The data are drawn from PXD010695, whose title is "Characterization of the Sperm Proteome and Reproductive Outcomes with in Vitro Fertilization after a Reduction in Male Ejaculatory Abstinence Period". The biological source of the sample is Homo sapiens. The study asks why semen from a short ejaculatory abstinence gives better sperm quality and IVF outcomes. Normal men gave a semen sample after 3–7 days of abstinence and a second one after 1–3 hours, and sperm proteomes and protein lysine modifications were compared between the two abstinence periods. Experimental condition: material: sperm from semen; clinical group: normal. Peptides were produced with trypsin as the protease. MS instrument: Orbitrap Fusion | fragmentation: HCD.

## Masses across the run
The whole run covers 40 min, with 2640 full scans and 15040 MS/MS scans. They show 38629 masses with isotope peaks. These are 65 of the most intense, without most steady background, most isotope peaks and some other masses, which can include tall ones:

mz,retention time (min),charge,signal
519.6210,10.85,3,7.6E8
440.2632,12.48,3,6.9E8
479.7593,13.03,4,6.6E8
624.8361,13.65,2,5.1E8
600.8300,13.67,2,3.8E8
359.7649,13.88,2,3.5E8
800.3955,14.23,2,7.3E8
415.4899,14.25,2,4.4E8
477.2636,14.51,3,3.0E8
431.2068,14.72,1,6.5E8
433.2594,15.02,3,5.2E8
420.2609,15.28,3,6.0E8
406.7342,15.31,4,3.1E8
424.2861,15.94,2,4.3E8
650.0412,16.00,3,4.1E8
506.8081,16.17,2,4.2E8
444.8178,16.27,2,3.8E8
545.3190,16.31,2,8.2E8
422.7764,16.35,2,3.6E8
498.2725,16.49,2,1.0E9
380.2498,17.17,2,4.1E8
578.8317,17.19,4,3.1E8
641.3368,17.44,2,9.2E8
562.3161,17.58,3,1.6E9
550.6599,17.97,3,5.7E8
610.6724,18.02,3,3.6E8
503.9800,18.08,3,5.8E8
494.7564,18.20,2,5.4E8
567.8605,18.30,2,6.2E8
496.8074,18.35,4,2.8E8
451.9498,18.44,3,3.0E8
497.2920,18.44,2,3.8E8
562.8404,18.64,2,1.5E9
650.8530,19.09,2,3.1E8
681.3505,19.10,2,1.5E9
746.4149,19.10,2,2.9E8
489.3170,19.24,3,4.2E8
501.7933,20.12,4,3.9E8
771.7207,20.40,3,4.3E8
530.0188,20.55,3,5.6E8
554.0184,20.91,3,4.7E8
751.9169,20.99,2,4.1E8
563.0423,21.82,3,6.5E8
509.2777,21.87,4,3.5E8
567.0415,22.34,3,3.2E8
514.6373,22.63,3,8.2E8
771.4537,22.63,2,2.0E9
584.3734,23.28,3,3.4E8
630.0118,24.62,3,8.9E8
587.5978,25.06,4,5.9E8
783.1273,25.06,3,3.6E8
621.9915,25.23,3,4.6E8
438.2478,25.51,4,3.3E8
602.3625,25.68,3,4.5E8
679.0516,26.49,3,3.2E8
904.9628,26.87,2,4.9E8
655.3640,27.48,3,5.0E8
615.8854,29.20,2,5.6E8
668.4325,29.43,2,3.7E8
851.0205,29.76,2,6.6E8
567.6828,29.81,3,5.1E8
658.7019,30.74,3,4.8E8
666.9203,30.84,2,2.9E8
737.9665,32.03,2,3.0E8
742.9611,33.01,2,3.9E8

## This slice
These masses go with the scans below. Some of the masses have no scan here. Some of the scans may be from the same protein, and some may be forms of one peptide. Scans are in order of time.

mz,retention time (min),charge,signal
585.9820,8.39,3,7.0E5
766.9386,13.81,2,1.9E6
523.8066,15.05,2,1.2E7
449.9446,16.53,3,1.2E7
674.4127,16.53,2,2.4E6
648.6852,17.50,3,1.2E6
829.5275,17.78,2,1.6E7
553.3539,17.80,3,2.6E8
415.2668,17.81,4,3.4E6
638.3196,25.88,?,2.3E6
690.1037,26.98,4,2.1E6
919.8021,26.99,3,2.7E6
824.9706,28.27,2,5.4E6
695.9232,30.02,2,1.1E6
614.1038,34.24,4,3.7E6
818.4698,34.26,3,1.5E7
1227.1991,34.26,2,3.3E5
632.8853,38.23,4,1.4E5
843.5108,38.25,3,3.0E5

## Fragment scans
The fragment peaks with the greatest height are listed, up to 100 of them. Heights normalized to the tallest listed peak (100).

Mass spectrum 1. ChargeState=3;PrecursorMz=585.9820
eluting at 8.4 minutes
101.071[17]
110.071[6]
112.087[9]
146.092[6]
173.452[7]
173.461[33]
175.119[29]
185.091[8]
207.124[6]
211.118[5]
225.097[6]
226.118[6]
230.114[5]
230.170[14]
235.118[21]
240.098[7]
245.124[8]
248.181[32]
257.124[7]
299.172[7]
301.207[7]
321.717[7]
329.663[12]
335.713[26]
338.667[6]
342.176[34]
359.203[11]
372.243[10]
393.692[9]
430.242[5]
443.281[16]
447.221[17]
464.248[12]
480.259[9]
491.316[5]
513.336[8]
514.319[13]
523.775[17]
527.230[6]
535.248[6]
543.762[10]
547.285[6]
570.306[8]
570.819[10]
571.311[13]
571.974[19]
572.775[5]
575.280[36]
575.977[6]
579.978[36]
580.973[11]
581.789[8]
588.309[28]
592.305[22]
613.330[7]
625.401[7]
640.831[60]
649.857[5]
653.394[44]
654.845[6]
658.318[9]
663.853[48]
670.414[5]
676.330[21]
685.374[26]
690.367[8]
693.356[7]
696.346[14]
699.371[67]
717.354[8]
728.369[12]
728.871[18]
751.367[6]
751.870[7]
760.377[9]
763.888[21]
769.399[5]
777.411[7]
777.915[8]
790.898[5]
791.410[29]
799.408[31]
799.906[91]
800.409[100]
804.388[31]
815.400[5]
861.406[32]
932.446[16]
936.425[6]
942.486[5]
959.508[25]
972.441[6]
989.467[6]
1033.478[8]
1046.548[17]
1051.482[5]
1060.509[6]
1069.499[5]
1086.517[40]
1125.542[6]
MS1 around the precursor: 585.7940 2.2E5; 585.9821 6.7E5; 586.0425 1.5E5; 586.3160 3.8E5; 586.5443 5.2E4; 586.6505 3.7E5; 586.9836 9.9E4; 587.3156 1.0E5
Best hit: [+229.1629]-AAAARPQGSEGTAPSR (confidence 99%)
From: Isoform 24 of CKLF-like MARVEL transmembrane domain-containing protein 1 (CMTM1, Q8IZ96-17) (or a close relative)
Marked peaks:
| m/z | ion |
|---|---|
| 101.07 | imm. Q |
| 112.09 | imm. R-17 |
| 175.12 | y1 |
| 230.11 | internal GTA |
| 230.17 | whole tag |
| 245.12 | y2-17 |
| 301.21 | b1 |
| 335.71 | b5^2 |
| 342.18 | y3-17 |
| 359.20 | y3 |
| 372.24 | b2 |
| 393.69 | y8-18^2 |
| 430.24 | y4 |
| 443.28 | b3 |
| 514.32 | b4 |
| 535.25 | y11-17^2 |
| 543.76 | y11^2 |
| 579.98 | p-18^3 |
| 588.31 | y6 |
| 613.33 | b11^2 |
| 653.39 | b5-17 |
| 654.85 | b12-18^2 |
| 663.85 | b12^2 |
| 670.41 | b5 |
| 690.37 | b13-18^2 |
| 699.37 | b13^2 |
| 717.35 | y7 |
| 728.37 | y15^2 |
| 728.87 | y15^2 isotope |
| 791.41 | b15^2 |
| 804.39 | y8 |
| 861.41 | y9 |
| 972.44 | y10-17 |
| 989.47 | y10 |
| 1069.50 | y11-17 |
| 1086.52 | y11 |

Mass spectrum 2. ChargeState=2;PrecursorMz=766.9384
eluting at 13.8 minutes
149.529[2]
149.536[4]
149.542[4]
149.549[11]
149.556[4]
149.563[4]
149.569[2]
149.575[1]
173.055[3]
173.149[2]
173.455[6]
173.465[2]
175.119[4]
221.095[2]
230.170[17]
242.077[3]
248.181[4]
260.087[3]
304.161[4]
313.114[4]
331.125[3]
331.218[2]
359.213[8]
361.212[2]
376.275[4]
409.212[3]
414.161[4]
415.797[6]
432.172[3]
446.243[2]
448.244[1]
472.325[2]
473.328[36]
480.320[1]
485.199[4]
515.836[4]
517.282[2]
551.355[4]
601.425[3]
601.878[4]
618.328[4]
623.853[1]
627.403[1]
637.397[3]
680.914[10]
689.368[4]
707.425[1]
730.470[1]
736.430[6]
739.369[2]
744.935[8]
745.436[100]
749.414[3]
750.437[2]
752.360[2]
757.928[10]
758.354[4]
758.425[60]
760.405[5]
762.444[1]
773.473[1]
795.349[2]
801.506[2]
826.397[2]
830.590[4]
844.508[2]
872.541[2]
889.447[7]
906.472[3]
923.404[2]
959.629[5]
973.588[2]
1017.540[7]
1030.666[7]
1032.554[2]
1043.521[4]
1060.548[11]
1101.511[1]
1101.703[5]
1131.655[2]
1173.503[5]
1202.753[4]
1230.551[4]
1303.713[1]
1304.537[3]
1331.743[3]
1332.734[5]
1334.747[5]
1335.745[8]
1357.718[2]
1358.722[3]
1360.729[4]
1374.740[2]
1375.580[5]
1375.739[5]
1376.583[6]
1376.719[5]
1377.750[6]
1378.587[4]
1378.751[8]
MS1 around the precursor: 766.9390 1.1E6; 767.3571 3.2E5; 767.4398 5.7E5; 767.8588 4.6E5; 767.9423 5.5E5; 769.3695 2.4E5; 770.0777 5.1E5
Best hit: [+229.1629]-ESAQLSGASPK[+229.1629] (confidence 35%); else another sequence or form (confidence 65%)
From: Dapper homolog 1 (DACT1, Q9NYF0), if the peptide is right
Marked peaks:
| m/z | ion |
|---|---|
| 230.17 | whole tag |
| 331.22 | a1 |
| 359.21 | b1 |
| 376.28 | y1 |
| 446.24 | b2 |
| 473.33 | y2 |
| 517.28 | b3 |
| 757.93 | p-18^2 |
| 758.43 | b5 |
| 1032.55 | a9 |
| 1043.52 | b9-17 |
| 1060.55 | b9 |
Probable second peptide in the scan: [+229.1629]-MSYQSSSTEER/2 at m/z 767.36, with y1 175.12, y2 304.16, b2 448.24, b4 739.37, y7 795.35, b5 826.40, y8 923.40, b8 1101.51, y10 1173.50, b9 1230.55

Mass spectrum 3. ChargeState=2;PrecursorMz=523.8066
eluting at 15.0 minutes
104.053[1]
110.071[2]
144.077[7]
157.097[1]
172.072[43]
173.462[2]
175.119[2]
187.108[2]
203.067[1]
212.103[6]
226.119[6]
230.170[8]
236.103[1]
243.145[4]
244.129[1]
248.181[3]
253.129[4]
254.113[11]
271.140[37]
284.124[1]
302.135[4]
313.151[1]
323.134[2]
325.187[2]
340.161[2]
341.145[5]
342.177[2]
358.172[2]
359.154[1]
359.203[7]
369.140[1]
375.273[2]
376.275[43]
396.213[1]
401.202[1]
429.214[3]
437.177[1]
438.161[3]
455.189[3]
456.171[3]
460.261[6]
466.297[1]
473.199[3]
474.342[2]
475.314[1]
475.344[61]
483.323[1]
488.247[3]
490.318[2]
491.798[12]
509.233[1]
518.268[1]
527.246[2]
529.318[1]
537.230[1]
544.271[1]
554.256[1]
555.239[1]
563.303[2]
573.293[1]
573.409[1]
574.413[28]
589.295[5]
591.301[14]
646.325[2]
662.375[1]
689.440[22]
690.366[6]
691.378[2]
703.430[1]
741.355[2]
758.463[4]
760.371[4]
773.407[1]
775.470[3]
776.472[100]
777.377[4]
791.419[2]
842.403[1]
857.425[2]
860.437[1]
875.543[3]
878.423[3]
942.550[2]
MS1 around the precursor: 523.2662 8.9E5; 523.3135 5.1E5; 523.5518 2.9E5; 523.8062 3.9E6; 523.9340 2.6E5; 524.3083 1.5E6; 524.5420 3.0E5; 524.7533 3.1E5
Best hit: NGVSDVVK[+229.1629] (confidence 99%)
From: L-lactate dehydrogenase C chain (LDHC, P07864)
Marked peaks:
| m/z | ion |
|---|---|
| 144.08 | a2 |
| 157.10 | internal GV |
| 172.07 | b2 |
| 187.11 | internal VS |
| 203.07 | internal SD |
| 226.12 | internal GVS-18 |
| 230.17 | whole tag |
| 243.15 | a3 |
| 244.13 | internal GVS |
| 253.13 | b3-18 |
| 254.11 | b3-17 |
| 271.14 | b3 |
| 284.12 | internal VSD-18 |
| 302.14 | internal VSD |
| 340.16 | b4-18 |
| 341.15 | b4-17 |
| 358.17 | b4 |
| 359.15 | internal GVSD |
| 376.28 | y1 |
| 401.20 | internal VSDV |
| 455.19 | b5-18 |
| 456.17 | b5-17 |
| 473.20 | b5 |
| 475.34 | y2 |
| 554.26 | b6-18 |
| 555.24 | b6-17 |
| 574.41 | y3 |
| 689.44 | y4 |
| 758.46 | y5-18 |
| 776.47 | y5 |
| 875.54 | y6 |

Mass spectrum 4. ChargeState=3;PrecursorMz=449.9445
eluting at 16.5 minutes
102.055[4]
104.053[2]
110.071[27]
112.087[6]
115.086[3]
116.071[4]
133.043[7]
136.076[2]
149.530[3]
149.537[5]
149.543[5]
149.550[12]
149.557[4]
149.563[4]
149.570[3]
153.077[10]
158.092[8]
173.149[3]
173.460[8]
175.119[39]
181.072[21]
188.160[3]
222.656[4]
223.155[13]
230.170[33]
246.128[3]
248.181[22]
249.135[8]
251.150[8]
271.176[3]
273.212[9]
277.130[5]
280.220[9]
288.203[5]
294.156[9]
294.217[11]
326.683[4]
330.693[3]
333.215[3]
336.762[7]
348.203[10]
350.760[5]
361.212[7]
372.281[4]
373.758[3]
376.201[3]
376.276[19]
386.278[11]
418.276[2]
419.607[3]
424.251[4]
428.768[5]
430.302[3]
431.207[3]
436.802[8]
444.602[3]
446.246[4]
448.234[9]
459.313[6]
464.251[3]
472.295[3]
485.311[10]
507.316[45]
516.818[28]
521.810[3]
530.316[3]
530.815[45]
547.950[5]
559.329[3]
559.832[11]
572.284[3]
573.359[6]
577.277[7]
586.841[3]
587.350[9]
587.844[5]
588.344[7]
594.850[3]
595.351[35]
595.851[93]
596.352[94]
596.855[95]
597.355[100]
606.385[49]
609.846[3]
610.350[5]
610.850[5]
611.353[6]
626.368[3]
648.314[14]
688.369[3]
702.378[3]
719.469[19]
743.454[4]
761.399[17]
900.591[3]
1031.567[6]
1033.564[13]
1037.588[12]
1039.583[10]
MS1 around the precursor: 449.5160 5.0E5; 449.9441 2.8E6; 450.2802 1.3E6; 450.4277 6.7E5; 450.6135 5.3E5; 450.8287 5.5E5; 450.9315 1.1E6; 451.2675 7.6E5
Best hit: [+229.1629]-K[+229.1629]LAEC[+57.0215]IR (confidence 99%)
From: Sorting and assembly machinery component 50 homolog (SAMM50, Q9Y512)
Marked peaks:
| m/z | ion |
|---|---|
| 102.06 | imm. E |
| 112.09 | imm. R-17 |
| 133.04 | imm. C(cam) |
| 158.09 | y1-17 |
| 175.12 | y1 |
| 230.17 | whole tag |
| 271.18 | y2-17 |
| 288.20 | y2 |
| 294.22 | b1^2 |
| 350.76 | b2^2 |
| 386.28 | b3^2 |
| 431.21 | y3-17 |
| 448.23 | y3 |
| 521.81 | b5-18^2 |
| 530.82 | b5^2 |
| 577.28 | y4 |
| 648.31 | y5 |
| 761.40 | y6 |
| 900.59 | b4 |

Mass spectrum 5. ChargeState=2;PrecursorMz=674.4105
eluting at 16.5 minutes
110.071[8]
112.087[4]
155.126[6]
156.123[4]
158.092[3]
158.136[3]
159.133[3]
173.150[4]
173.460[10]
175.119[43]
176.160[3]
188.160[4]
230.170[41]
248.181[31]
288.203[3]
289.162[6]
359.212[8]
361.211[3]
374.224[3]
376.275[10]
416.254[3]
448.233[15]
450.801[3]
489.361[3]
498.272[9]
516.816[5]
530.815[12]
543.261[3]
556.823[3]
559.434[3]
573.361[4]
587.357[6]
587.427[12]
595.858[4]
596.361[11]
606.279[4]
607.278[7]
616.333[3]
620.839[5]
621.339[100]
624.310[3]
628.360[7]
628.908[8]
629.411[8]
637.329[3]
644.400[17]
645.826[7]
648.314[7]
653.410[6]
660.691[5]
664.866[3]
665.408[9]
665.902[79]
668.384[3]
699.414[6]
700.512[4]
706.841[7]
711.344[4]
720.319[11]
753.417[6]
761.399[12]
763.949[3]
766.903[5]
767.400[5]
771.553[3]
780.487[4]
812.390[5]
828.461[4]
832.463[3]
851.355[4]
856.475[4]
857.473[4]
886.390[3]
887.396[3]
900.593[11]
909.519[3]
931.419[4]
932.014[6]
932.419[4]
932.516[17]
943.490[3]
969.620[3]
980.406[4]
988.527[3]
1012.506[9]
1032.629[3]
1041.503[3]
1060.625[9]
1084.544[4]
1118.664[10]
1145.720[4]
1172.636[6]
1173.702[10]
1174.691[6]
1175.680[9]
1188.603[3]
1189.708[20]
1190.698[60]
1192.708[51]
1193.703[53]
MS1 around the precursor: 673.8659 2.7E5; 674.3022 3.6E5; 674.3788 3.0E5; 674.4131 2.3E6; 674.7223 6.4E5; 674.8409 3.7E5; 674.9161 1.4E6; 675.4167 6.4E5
Same neutral mass as scan 4, in a different charge state and at about the same time. The peaks in common include scan 4's b4, b5^2, y1, y2, y3, y5 and y6.
Best hit: [+229.1629]-K[+229.1629]LAEC[+57.0215]IR (confidence 99%)
From: Sorting and assembly machinery component 50 homolog (SAMM50, Q9Y512)
Marked peaks:
| m/z | ion |
|---|---|
| 112.09 | imm. R-17 |
| 158.09 | y1-17 |
| 175.12 | y1 |
| 230.17 | whole tag |
| 288.20 | y2 |
| 448.23 | y3 |
| 450.80 | b4^2 |
| 530.82 | b5^2 |
| 559.43 | a1 |
| 587.36 | b6^2 |
| 587.43 | b1 |
| 648.31 | y5 |
| 665.41 | p-18^2 |
| 665.90 | p-17^2 |
| 700.51 | b2 |
| 761.40 | y6 |
| 771.55 | b3 |
| 900.59 | b4 |
| 1032.63 | a5 |
| 1060.63 | b5 |
| 1145.72 | a6 |
| 1173.70 | b6 |

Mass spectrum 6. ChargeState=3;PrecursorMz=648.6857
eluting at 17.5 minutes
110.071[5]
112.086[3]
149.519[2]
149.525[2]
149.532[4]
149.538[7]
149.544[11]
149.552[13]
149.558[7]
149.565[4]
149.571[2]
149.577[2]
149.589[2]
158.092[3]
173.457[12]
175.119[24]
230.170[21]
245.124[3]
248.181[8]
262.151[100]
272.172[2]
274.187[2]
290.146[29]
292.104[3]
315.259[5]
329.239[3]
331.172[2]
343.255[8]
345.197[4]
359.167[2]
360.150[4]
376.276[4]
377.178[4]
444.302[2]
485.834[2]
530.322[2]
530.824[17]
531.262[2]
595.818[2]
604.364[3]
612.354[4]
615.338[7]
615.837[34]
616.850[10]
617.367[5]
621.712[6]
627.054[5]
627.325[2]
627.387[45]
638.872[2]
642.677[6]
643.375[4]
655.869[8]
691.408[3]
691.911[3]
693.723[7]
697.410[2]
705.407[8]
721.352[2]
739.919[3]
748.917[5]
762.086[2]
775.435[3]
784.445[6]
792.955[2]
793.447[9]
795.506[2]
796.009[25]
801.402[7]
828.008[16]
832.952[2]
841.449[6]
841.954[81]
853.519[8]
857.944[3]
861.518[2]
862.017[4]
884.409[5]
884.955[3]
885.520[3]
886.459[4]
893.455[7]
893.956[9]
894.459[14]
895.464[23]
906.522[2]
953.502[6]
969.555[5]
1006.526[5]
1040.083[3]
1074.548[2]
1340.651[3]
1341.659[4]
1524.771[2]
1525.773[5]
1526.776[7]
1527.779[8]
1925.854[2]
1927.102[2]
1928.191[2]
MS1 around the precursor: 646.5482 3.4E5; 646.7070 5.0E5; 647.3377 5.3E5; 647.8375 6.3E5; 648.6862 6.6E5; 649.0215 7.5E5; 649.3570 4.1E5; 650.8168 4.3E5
Best hit: [+229.1629]-ITSGK[+229.1629]DYSVSAN[+0.9840]SR (confidence 99%)
From: L-lactate dehydrogenase C chain (LDHC, P07864)
Marked peaks:
| m/z | ion |
|---|---|
| 112.09 | imm. R-17 |
| 158.09 | y1-17 |
| 175.12 | y1 |
| 230.17 | whole tag |
| 245.12 | y2-17 |
| 262.15 | y2 |
| 315.26 | a1 |
| 343.26 | b1 |
| 359.17 | y3-18 |
| 360.15 | y3-17 |
| 377.18 | y3 |
| 444.30 | b2 |
| 530.82 | b6^2 |
| 612.35 | b7^2 |
| 642.68 | p-18^3 |
| 655.87 | b8^2 |
| 705.41 | b9^2 |
| 721.35 | y7 |
| 739.92 | b10-18^2 |
| 748.92 | b10^2 |
| 775.44 | b11-18^2 |
| 784.45 | b11^2 |
| 801.40 | y13^2 |
| 832.95 | b12-18^2 |
| 841.95 | b12^2 |
| 884.41 | y8 |

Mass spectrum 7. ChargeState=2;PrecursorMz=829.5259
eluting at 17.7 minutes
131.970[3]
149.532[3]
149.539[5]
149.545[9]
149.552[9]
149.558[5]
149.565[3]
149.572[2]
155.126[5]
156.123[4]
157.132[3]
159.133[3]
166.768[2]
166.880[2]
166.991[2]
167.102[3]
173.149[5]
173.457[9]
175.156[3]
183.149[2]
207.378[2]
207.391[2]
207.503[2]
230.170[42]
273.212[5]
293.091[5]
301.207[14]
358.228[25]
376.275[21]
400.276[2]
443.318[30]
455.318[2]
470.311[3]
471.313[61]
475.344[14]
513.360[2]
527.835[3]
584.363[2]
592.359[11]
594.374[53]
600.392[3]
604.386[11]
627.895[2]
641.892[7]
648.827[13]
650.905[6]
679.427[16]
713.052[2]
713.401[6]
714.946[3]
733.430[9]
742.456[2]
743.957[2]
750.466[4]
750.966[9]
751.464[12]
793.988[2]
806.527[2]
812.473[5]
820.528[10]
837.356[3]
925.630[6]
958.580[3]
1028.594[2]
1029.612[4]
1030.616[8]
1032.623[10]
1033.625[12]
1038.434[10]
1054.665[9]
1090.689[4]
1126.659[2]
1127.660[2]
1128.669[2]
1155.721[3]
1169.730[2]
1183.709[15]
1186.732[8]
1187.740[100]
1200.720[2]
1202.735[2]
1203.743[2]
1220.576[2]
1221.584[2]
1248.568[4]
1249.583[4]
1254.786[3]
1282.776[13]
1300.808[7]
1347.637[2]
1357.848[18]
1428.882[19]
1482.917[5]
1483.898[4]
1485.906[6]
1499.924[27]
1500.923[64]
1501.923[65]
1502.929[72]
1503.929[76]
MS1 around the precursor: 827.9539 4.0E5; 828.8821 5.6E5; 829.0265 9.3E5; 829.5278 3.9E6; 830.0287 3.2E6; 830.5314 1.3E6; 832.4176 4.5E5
Best hit: [+229.1629]-AGIPK[+229.1629]EEVK[+229.1629] (confidence 99%)
From: Acetyl-CoA acetyltransferase, mitochondrial (ACAT1, P24752)
Marked peaks:
| m/z | ion |
|---|---|
| 230.17 | whole tag |
| 273.21 | a1 |
| 301.21 | b1 |
| 358.23 | b2 |
| 376.28 | y1 |
| 443.32 | a3 |
| 455.32 | internal PK[+229.1629] |
| 471.31 | b3 |
| 475.34 | y2 |
| 527.84 | b6^2 |
| 584.36 | internal PK[+229.1629]E |
| 592.36 | b7^2 |
| 594.37 | y6^2 |
| 604.39 | y3 |
| 641.89 | b8^2 |
| 679.43 | y8^2 |
| 713.40 | internal PK[+229.1629]EE |
| 733.43 | y4 |
| 812.47 | internal PK[+229.1629]EEV |
| 820.53 | p-18^2 |
| 925.63 | b5 |
| 1054.67 | b6 |
| 1090.69 | y5 |
| 1155.72 | a7 |
| 1169.73 | y6-18 |
| 1183.71 | b7 |
| 1187.74 | y6 |
| 1254.79 | a8 |
| 1282.78 | b8 |
| 1357.85 | y8 |

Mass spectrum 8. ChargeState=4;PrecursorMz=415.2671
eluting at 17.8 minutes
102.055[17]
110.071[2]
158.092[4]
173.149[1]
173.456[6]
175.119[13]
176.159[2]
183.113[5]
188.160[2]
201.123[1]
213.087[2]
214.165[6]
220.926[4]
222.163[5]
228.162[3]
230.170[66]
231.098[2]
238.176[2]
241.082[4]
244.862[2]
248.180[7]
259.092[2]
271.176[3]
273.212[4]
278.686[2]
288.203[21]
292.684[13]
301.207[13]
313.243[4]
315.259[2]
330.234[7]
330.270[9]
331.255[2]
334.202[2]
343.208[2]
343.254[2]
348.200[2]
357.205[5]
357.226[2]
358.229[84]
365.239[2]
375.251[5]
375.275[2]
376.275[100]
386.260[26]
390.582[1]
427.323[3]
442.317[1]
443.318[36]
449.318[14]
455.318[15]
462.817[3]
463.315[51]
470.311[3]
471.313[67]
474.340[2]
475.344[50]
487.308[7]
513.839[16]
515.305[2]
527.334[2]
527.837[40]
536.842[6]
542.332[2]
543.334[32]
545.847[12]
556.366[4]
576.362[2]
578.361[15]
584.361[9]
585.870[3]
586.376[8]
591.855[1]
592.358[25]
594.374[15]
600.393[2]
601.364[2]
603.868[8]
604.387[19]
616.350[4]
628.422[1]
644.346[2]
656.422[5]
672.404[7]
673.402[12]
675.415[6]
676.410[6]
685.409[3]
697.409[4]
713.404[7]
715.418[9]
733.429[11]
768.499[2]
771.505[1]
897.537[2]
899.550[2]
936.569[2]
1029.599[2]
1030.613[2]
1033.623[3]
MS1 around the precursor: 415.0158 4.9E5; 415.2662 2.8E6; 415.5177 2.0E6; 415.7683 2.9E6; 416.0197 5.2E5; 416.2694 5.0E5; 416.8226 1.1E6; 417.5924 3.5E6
The same neutral mass as scan 7, in a different charge state and at about the same time. Shared peaks include that scan's b3, b6^2, b7^2, y1, y2, y3, y4 and y6^2.
Best hit: [+229.1629]-AGIPK[+229.1629]EEVK[+229.1629] (confidence 99%)
From: Acetyl-CoA acetyltransferase, mitochondrial (ACAT1, P24752)
Marked peaks:
| m/z | ion |
|---|---|
| 102.06 | imm. E |
| 230.17 | whole tag |
| 231.10 | internal EE-28 |
| 238.18 | y2^2 |
| 241.08 | internal EE-18 |
| 259.09 | internal EE |
| 273.21 | a1 |
| 301.21 | b1 |
| 330.23 | a2 |
| 358.23 | b2 |
| 376.28 | y1 |
| 427.32 | internal PK[+229.1629]-28 |
| 443.32 | a3 |
| 455.32 | internal PK[+229.1629] |
| 463.32 | b5^2 |
| 471.31 | b3 |
| 475.34 | y2 |
| 487.31 | internal K[+229.1629]E |
| 527.84 | b6^2 |
| 536.84 | y5-18^2 |
| 545.85 | y5^2 |
| 584.36 | internal PK[+229.1629]E |
| 586.38 | y3-18 |
| 592.36 | b7^2 |
| 594.37 | y6^2 |
| 604.39 | y3 |
| 616.35 | internal K[+229.1629]EE |
| 713.40 | internal PK[+229.1629]EE |
| 715.42 | y4-18 |
| 733.43 | y4 |

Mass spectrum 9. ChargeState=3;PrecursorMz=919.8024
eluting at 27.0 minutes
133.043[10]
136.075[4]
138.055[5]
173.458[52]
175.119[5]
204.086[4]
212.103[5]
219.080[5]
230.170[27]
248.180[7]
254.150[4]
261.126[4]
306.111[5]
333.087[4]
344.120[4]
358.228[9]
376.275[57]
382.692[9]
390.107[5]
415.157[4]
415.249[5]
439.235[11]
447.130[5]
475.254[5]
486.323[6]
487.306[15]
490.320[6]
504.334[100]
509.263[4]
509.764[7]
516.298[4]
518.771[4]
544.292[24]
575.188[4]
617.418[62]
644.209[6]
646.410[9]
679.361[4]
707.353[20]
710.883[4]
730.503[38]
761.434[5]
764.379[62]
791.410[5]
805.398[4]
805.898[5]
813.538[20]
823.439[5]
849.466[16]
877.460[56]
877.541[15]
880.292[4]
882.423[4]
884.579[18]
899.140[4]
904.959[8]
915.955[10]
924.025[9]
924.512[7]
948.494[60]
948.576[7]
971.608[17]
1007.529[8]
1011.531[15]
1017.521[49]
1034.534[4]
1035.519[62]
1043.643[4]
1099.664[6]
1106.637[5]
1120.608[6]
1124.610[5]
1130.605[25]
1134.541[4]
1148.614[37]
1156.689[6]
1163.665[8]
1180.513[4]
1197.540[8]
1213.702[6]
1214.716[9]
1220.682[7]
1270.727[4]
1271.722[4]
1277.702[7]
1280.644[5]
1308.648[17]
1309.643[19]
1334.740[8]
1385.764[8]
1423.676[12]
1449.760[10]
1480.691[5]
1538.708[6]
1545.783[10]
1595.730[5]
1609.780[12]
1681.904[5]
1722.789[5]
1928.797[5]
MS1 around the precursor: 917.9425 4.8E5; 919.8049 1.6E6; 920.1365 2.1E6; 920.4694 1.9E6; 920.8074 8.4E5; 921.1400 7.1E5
Best hit: [+229.1629]-QGEYGLASIC[+57.0215]N[+0.9840]GGGGASAM[+15.9949]LIQK[+229.1629] (confidence 99%)
From: Acetyl-CoA acetyltransferase, mitochondrial (ACAT1, P24752)
Marked peaks:
| m/z | ion |
|---|---|
| 133.04 | imm. C(cam) |
| 136.08 | imm. Y |
| 219.08 | internal AM[+15.9949] |
| 230.17 | whole tag |
| 261.13 | internal M[+15.9949]L |
| 306.11 | internal SAM[+15.9949] |
| 333.09 | internal C[+57.0215]N[+0.9840]G |
| 358.23 | b1 |
| 376.28 | y1 |
| 390.11 | internal C[+57.0215]N[+0.9840]GG |
| 415.25 | b2 |
| 486.32 | y2-18 |
| 487.31 | y2-17 |
| 504.33 | y2 |
| 516.30 | a3 |
| 544.29 | b3 |
| 617.42 | y3 |
| 679.36 | a4 |
| 707.35 | b4 |
| 730.50 | y4 |
| 764.38 | b5 |
| 805.40 | y14^2 |
| 805.90 | y14^2 isotope |
| 813.54 | y5-64 |
| 849.47 | a6 |
| 877.46 | b6 |
| 877.54 | y5 |
| 884.58 | y6-64 |
| 948.49 | b7 |
| 948.58 | y6 |
| 971.61 | y7-64 |
| 1007.53 | a8 |
| 1017.52 | b8-18 |
| 1035.52 | b8 |
| 1099.66 | y9-64 |
| 1106.64 | y8 |
| 1130.61 | b9-18 |
| 1148.61 | b9 |
| 1156.69 | y10-64 |
| 1163.67 | y9 |
| 1213.70 | y11-64 |
| 1220.68 | y10 |
| 1270.73 | y12-64 |
| 1271.72 | y12-64 isotope |
| 1277.70 | y11 |
| 1280.64 | a10 |
| 1308.65 | b10 |
| 1309.64 | b10 isotope |
| 1334.74 | y12 |
| 1385.76 | y13-64 |
| 1423.68 | b11 |
| 1449.76 | y13 |
| 1480.69 | b12 |
| 1545.78 | y14-64 |
| 1609.78 | y14 |
| 1722.79 | b16 |

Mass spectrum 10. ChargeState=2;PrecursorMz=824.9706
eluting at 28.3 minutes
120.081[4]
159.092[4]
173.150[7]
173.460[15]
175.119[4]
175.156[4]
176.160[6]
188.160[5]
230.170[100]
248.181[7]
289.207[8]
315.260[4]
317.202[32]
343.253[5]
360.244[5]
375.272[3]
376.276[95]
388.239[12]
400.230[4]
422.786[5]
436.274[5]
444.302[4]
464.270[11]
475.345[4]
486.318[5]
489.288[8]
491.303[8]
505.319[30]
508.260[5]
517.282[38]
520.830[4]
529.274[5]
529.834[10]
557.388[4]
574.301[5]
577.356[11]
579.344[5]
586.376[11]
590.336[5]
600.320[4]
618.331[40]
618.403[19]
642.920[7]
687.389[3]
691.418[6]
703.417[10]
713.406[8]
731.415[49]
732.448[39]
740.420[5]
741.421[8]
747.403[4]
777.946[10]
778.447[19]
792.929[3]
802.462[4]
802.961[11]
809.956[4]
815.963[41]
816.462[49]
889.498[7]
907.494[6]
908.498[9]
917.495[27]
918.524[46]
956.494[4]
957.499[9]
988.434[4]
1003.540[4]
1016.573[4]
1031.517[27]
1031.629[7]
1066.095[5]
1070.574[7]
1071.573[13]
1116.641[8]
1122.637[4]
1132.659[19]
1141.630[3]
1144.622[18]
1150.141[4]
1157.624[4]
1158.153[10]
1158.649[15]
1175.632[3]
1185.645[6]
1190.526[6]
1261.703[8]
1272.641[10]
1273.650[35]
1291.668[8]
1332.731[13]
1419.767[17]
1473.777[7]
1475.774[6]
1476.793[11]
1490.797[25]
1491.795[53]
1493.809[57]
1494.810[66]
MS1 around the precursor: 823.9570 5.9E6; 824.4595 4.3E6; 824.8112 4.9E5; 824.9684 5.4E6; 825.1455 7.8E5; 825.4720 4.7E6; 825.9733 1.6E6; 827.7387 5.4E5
Best hit: [+229.1629]-SAETLWNIQ[+0.9840]K[+229.1629] (confidence 99%)
From: L-lactate dehydrogenase C chain (LDHC, P07864)
Marked peaks:
| m/z | ion |
|---|---|
| 159.09 | imm. W |
| 230.17 | whole tag |
| 289.21 | a1 |
| 317.20 | b1 |
| 360.24 | a2 |
| 376.28 | y1 |
| 388.24 | b2 |
| 489.29 | a3 |
| 505.32 | y2 |
| 517.28 | b3 |
| 590.34 | a4 |
| 600.32 | b4-18 |
| 618.33 | b4 |
| 618.40 | y3 |
| 703.42 | a5 |
| 713.41 | b5-18 |
| 731.42 | b5 |
| 732.45 | y4 |
| 815.96 | p-18^2 |
| 816.46 | p-17^2 |
| 889.50 | a6 |
| 917.50 | b6 |
| 918.52 | y5 |
| 1132.66 | y7 |
| 1144.62 | b8 |
| 1261.70 | y8 |
| 1332.73 | y9 |

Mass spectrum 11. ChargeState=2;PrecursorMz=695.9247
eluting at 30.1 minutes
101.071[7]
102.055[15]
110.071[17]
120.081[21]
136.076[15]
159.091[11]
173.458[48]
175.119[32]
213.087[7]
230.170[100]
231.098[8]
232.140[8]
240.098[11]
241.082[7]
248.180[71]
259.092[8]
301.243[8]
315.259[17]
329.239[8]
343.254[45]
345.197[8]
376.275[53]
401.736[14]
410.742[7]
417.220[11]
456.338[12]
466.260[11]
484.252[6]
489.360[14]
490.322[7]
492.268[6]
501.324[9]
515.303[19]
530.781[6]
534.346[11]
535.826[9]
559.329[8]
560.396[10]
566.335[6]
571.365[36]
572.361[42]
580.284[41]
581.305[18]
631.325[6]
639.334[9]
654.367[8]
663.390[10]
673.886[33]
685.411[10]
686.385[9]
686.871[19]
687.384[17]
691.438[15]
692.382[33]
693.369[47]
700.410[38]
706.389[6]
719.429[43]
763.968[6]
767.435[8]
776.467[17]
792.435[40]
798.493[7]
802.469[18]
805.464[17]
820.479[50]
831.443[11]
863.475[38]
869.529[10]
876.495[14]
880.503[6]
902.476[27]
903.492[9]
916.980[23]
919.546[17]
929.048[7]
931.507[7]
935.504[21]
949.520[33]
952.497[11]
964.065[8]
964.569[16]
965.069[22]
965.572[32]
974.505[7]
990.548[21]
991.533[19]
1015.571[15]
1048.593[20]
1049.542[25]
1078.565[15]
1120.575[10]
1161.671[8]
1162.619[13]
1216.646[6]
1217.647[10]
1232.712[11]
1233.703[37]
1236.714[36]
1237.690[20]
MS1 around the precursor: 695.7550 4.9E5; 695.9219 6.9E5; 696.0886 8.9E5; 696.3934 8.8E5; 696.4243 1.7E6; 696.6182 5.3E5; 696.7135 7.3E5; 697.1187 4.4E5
Best hit: [+229.1629]-LLN[+0.9840]EMAIK[+229.1629] (confidence 99%)
From: Isoform 24 of CKLF-like MARVEL transmembrane domain-containing protein 1 (CMTM1, Q8IZ96-17)
Marked peaks:
| m/z | ion |
|---|---|
| 102.06 | imm. E |
| 230.17 | whole tag |
| 315.26 | a1 |
| 343.25 | b1 |
| 376.28 | y1 |
| 401.74 | y5-18^2 |
| 410.74 | y5^2 |
| 456.34 | b2 |
| 489.36 | y2 |
| 560.40 | y3 |
| 571.37 | b3 |
| 691.44 | y4 |
| 700.41 | b4 |
| 802.47 | y5-18 |
| 820.48 | y5 |
| 831.44 | b5 |
| 902.48 | b6 |
| 935.50 | y6 |
| 1015.57 | b7 |
| 1048.59 | y7 |

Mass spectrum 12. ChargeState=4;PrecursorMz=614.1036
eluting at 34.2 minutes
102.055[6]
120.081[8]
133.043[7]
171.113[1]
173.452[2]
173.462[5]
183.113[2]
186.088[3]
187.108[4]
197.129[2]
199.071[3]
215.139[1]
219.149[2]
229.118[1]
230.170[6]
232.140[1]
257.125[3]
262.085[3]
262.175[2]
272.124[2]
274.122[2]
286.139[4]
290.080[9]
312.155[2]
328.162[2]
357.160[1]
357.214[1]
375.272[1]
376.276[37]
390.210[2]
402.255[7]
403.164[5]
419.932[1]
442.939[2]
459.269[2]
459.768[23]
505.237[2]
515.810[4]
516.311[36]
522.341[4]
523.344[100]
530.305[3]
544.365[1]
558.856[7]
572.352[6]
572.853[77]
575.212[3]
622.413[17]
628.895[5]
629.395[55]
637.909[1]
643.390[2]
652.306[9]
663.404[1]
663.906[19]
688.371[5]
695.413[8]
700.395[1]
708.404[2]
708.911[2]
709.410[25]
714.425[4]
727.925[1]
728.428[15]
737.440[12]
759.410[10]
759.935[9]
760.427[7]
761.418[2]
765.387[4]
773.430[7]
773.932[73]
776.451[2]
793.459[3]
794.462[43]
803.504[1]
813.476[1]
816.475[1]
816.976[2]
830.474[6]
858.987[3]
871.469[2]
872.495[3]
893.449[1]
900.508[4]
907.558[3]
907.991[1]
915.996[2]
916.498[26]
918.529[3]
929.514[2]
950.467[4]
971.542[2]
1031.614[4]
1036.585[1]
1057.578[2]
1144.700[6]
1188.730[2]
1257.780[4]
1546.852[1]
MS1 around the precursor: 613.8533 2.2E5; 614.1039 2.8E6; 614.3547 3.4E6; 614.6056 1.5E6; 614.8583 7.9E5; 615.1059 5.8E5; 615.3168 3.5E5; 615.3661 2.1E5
Best hit: [+229.1629]-TK[+229.1629]DDIIIC[+57.0215]EIGDVFK[+229.1629] (confidence 99%)
From: Sorting and assembly machinery component 50 homolog (SAMM50, Q9Y512)
Marked peaks:
| m/z | ion |
|---|---|
| 102.06 | imm. E |
| 120.08 | imm. F |
| 133.04 | imm. C(cam) |
| 171.11 | internal IG |
| 229.12 | internal DI |
| 230.17 | whole tag |
| 262.09 | internal C[+57.0215]E-28 |
| 262.18 | y2^2 |
| 272.12 | internal GDV |
| 274.12 | internal IC[+57.0215] |
| 286.14 | internal IGD |
| 290.08 | internal C[+57.0215]E |
| 376.28 | y1 |
| 402.26 | b3^2 |
| 403.16 | internal IC[+57.0215]E |
| 459.77 | b4^2 |
| 516.31 | b5^2 |
| 523.34 | y2 |
| 572.85 | b6^2 |
| 622.41 | y3 |
| 629.40 | b7^2 |
| 708.40 | y14^3 |
| 709.41 | b8^2 |
| 737.44 | y4 |
| 773.93 | b9^2 |
| 776.45 | y5-18 |
| 794.46 | y5 |
| 803.50 | b3 |
| 830.47 | b10^2 |
| 858.99 | b11^2 |
| 907.99 | b12-17^2 |
| 916.50 | b12^2 |
| 918.53 | b4 |
| 1031.61 | b5 |
| 1036.59 | y7 |
| 1144.70 | b6 |
| 1257.78 | b7 |
| 1546.85 | b9 |

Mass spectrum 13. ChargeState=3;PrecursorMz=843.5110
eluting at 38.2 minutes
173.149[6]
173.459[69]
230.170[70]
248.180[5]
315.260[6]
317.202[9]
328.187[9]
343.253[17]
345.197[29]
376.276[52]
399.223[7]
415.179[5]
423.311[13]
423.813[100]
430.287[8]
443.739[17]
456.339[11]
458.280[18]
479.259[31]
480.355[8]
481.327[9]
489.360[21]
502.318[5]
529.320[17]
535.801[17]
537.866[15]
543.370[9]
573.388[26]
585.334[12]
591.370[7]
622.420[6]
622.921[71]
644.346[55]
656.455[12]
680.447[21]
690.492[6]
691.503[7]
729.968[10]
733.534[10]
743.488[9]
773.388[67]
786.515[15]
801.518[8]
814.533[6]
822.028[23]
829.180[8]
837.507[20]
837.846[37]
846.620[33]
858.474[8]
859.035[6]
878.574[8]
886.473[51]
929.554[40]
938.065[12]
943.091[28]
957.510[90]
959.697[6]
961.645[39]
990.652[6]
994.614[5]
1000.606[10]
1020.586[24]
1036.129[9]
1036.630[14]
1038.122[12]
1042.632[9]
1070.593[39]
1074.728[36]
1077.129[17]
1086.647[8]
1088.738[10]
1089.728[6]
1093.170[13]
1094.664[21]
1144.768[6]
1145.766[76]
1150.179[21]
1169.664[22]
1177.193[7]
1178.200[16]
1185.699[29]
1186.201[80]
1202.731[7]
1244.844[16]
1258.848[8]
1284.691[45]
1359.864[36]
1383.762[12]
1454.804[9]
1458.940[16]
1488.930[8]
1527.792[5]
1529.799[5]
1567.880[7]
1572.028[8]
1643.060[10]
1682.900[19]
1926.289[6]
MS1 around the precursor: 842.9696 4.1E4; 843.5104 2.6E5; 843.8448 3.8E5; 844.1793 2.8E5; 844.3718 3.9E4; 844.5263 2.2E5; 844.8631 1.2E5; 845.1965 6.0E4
Best hit: [+229.1629]-DLADELALVDVALDK[+229.1629]LK[+229.1629] (confidence 99%)
From: L-lactate dehydrogenase C chain (LDHC, P07864)
Marked peaks:
| m/z | ion |
|---|---|
| 230.17 | whole tag |
| 317.20 | a1 |
| 328.19 | internal LVD |
| 345.20 | b1 |
| 376.28 | y1 |
| 399.22 | internal ALVD |
| 423.81 | y3^2 |
| 430.29 | a2 |
| 458.28 | b2 |
| 481.33 | y4^2 |
| 489.36 | y2 |
| 529.32 | b3 |
| 537.87 | y5^2 |
| 573.39 | y6^2 |
| 622.92 | y7^2 |
| 644.35 | b4 |
| 729.97 | y9^2 |
| 773.39 | b5 |
| 786.52 | y10^2 |
| 822.03 | y11^2 |
| 837.51 | p-18^3 |
| 837.85 | p-18^3 isotope |
| 846.62 | y3 |
| 858.47 | a6 |
| 878.57 | y12^2 |
| 886.47 | b6 |
| 943.09 | y13^2 |
| 957.51 | b7 |
| 961.65 | y4 |
| 1000.61 | y14^2 |
| 1020.59 | b15^2 |
| 1036.13 | y15^2 |
| 1036.63 | y15^2 isotope |
| 1070.59 | b8 |
| 1074.73 | y5 |
| 1077.13 | b16^2 |
| 1145.77 | y6 |
| 1169.66 | b9 |
| 1244.84 | y7 |
| 1284.69 | b10 |
| 1359.86 | y8 |
| 1383.76 | b11 |
| 1454.80 | b12 |
| 1458.94 | y9 |
| 1567.88 | b13 |
| 1572.03 | y10 |
| 1643.06 | y11 |
| 1682.90 | b14 |

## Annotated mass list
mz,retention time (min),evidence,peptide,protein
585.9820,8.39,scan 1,[+229.1629]-AAAARPQGSEGTAPSR,CMTM1 (or a close relative)
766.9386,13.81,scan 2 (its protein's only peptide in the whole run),[+229.1629]-ESAQLSGASPK[+229.1629] (only a guess),"DACT1, if the peptide is right (rests on one peptide)"
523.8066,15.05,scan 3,NGVSDVVK[+229.1629],LDHC
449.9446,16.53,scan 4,[+229.1629]-K[+229.1629]LAEC[+57.0215]IR,SAMM50
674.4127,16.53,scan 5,[+229.1629]-K[+229.1629]LAEC[+57.0215]IR,SAMM50
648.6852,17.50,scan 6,[+229.1629]-ITSGK[+229.1629]DYSVSAN[+0.9840]SR,LDHC
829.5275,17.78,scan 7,[+229.1629]-AGIPK[+229.1629]EEVK[+229.1629],ACAT1
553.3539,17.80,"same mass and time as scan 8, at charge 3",[+229.1629]-AGIPK[+229.1629]EEVK[+229.1629],ACAT1
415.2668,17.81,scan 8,[+229.1629]-AGIPK[+229.1629]EEVK[+229.1629],ACAT1
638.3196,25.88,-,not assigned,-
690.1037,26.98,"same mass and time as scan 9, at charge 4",[+229.1629]-QGEYGLASIC[+57.0215]N[+0.9840]GGGGASAM[+15.9949]LIQK[+229.1629],ACAT1
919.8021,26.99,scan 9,[+229.1629]-QGEYGLASIC[+57.0215]N[+0.9840]GGGGASAM[+15.9949]LIQK[+229.1629],ACAT1
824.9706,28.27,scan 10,[+229.1629]-SAETLWNIQ[+0.9840]K[+229.1629],LDHC
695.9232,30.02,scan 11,[+229.1629]-LLN[+0.9840]EMAIK[+229.1629],CMTM1
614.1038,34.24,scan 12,[+229.1629]-TK[+229.1629]DDIIIC[+57.0215]EIGDVFK[+229.1629],SAMM50
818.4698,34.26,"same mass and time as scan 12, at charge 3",[+229.1629]-TK[+229.1629]DDIIIC[+57.0215]EIGDVFK[+229.1629],SAMM50
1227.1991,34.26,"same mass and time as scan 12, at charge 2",[+229.1629]-TK[+229.1629]DDIIIC[+57.0215]EIGDVFK[+229.1629],SAMM50
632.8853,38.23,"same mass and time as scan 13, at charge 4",[+229.1629]-DLADELALVDVALDK[+229.1629]LK[+229.1629],LDHC
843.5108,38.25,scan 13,[+229.1629]-DLADELALVDVALDK[+229.1629]LK[+229.1629],LDHC

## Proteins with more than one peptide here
- Scans 1 and 11: 2 peptides of Isoform 24 of CKLF-like MARVEL transmembrane domain-containing protein 1 (CMTM1, Q8IZ96-17). These scans cover residues 64-79 and 104-111 of its 286 residues. 1 of the peptides could also come from a close relative.
- Scans 3, 6, 10 and 13: 4 peptides of L-lactate dehydrogenase C chain (LDHC, P07864). These scans cover residues 43-59, 77-90, 298-305 and 319-328 of its 332 residues.
- Scans 4, 5 and 12: 2 peptides of Sorting and assembly machinery component 50 homolog (SAMM50, Q9Y512). These scans cover residues 58-72 and 417-423 of its 469 residues.
- Scans 7, 8 and 9: 2 peptides of Acetyl-CoA acetyltransferase, mitochondrial (ACAT1, P24752). These scans cover residues 79-87 and 404-426 of its 427 residues.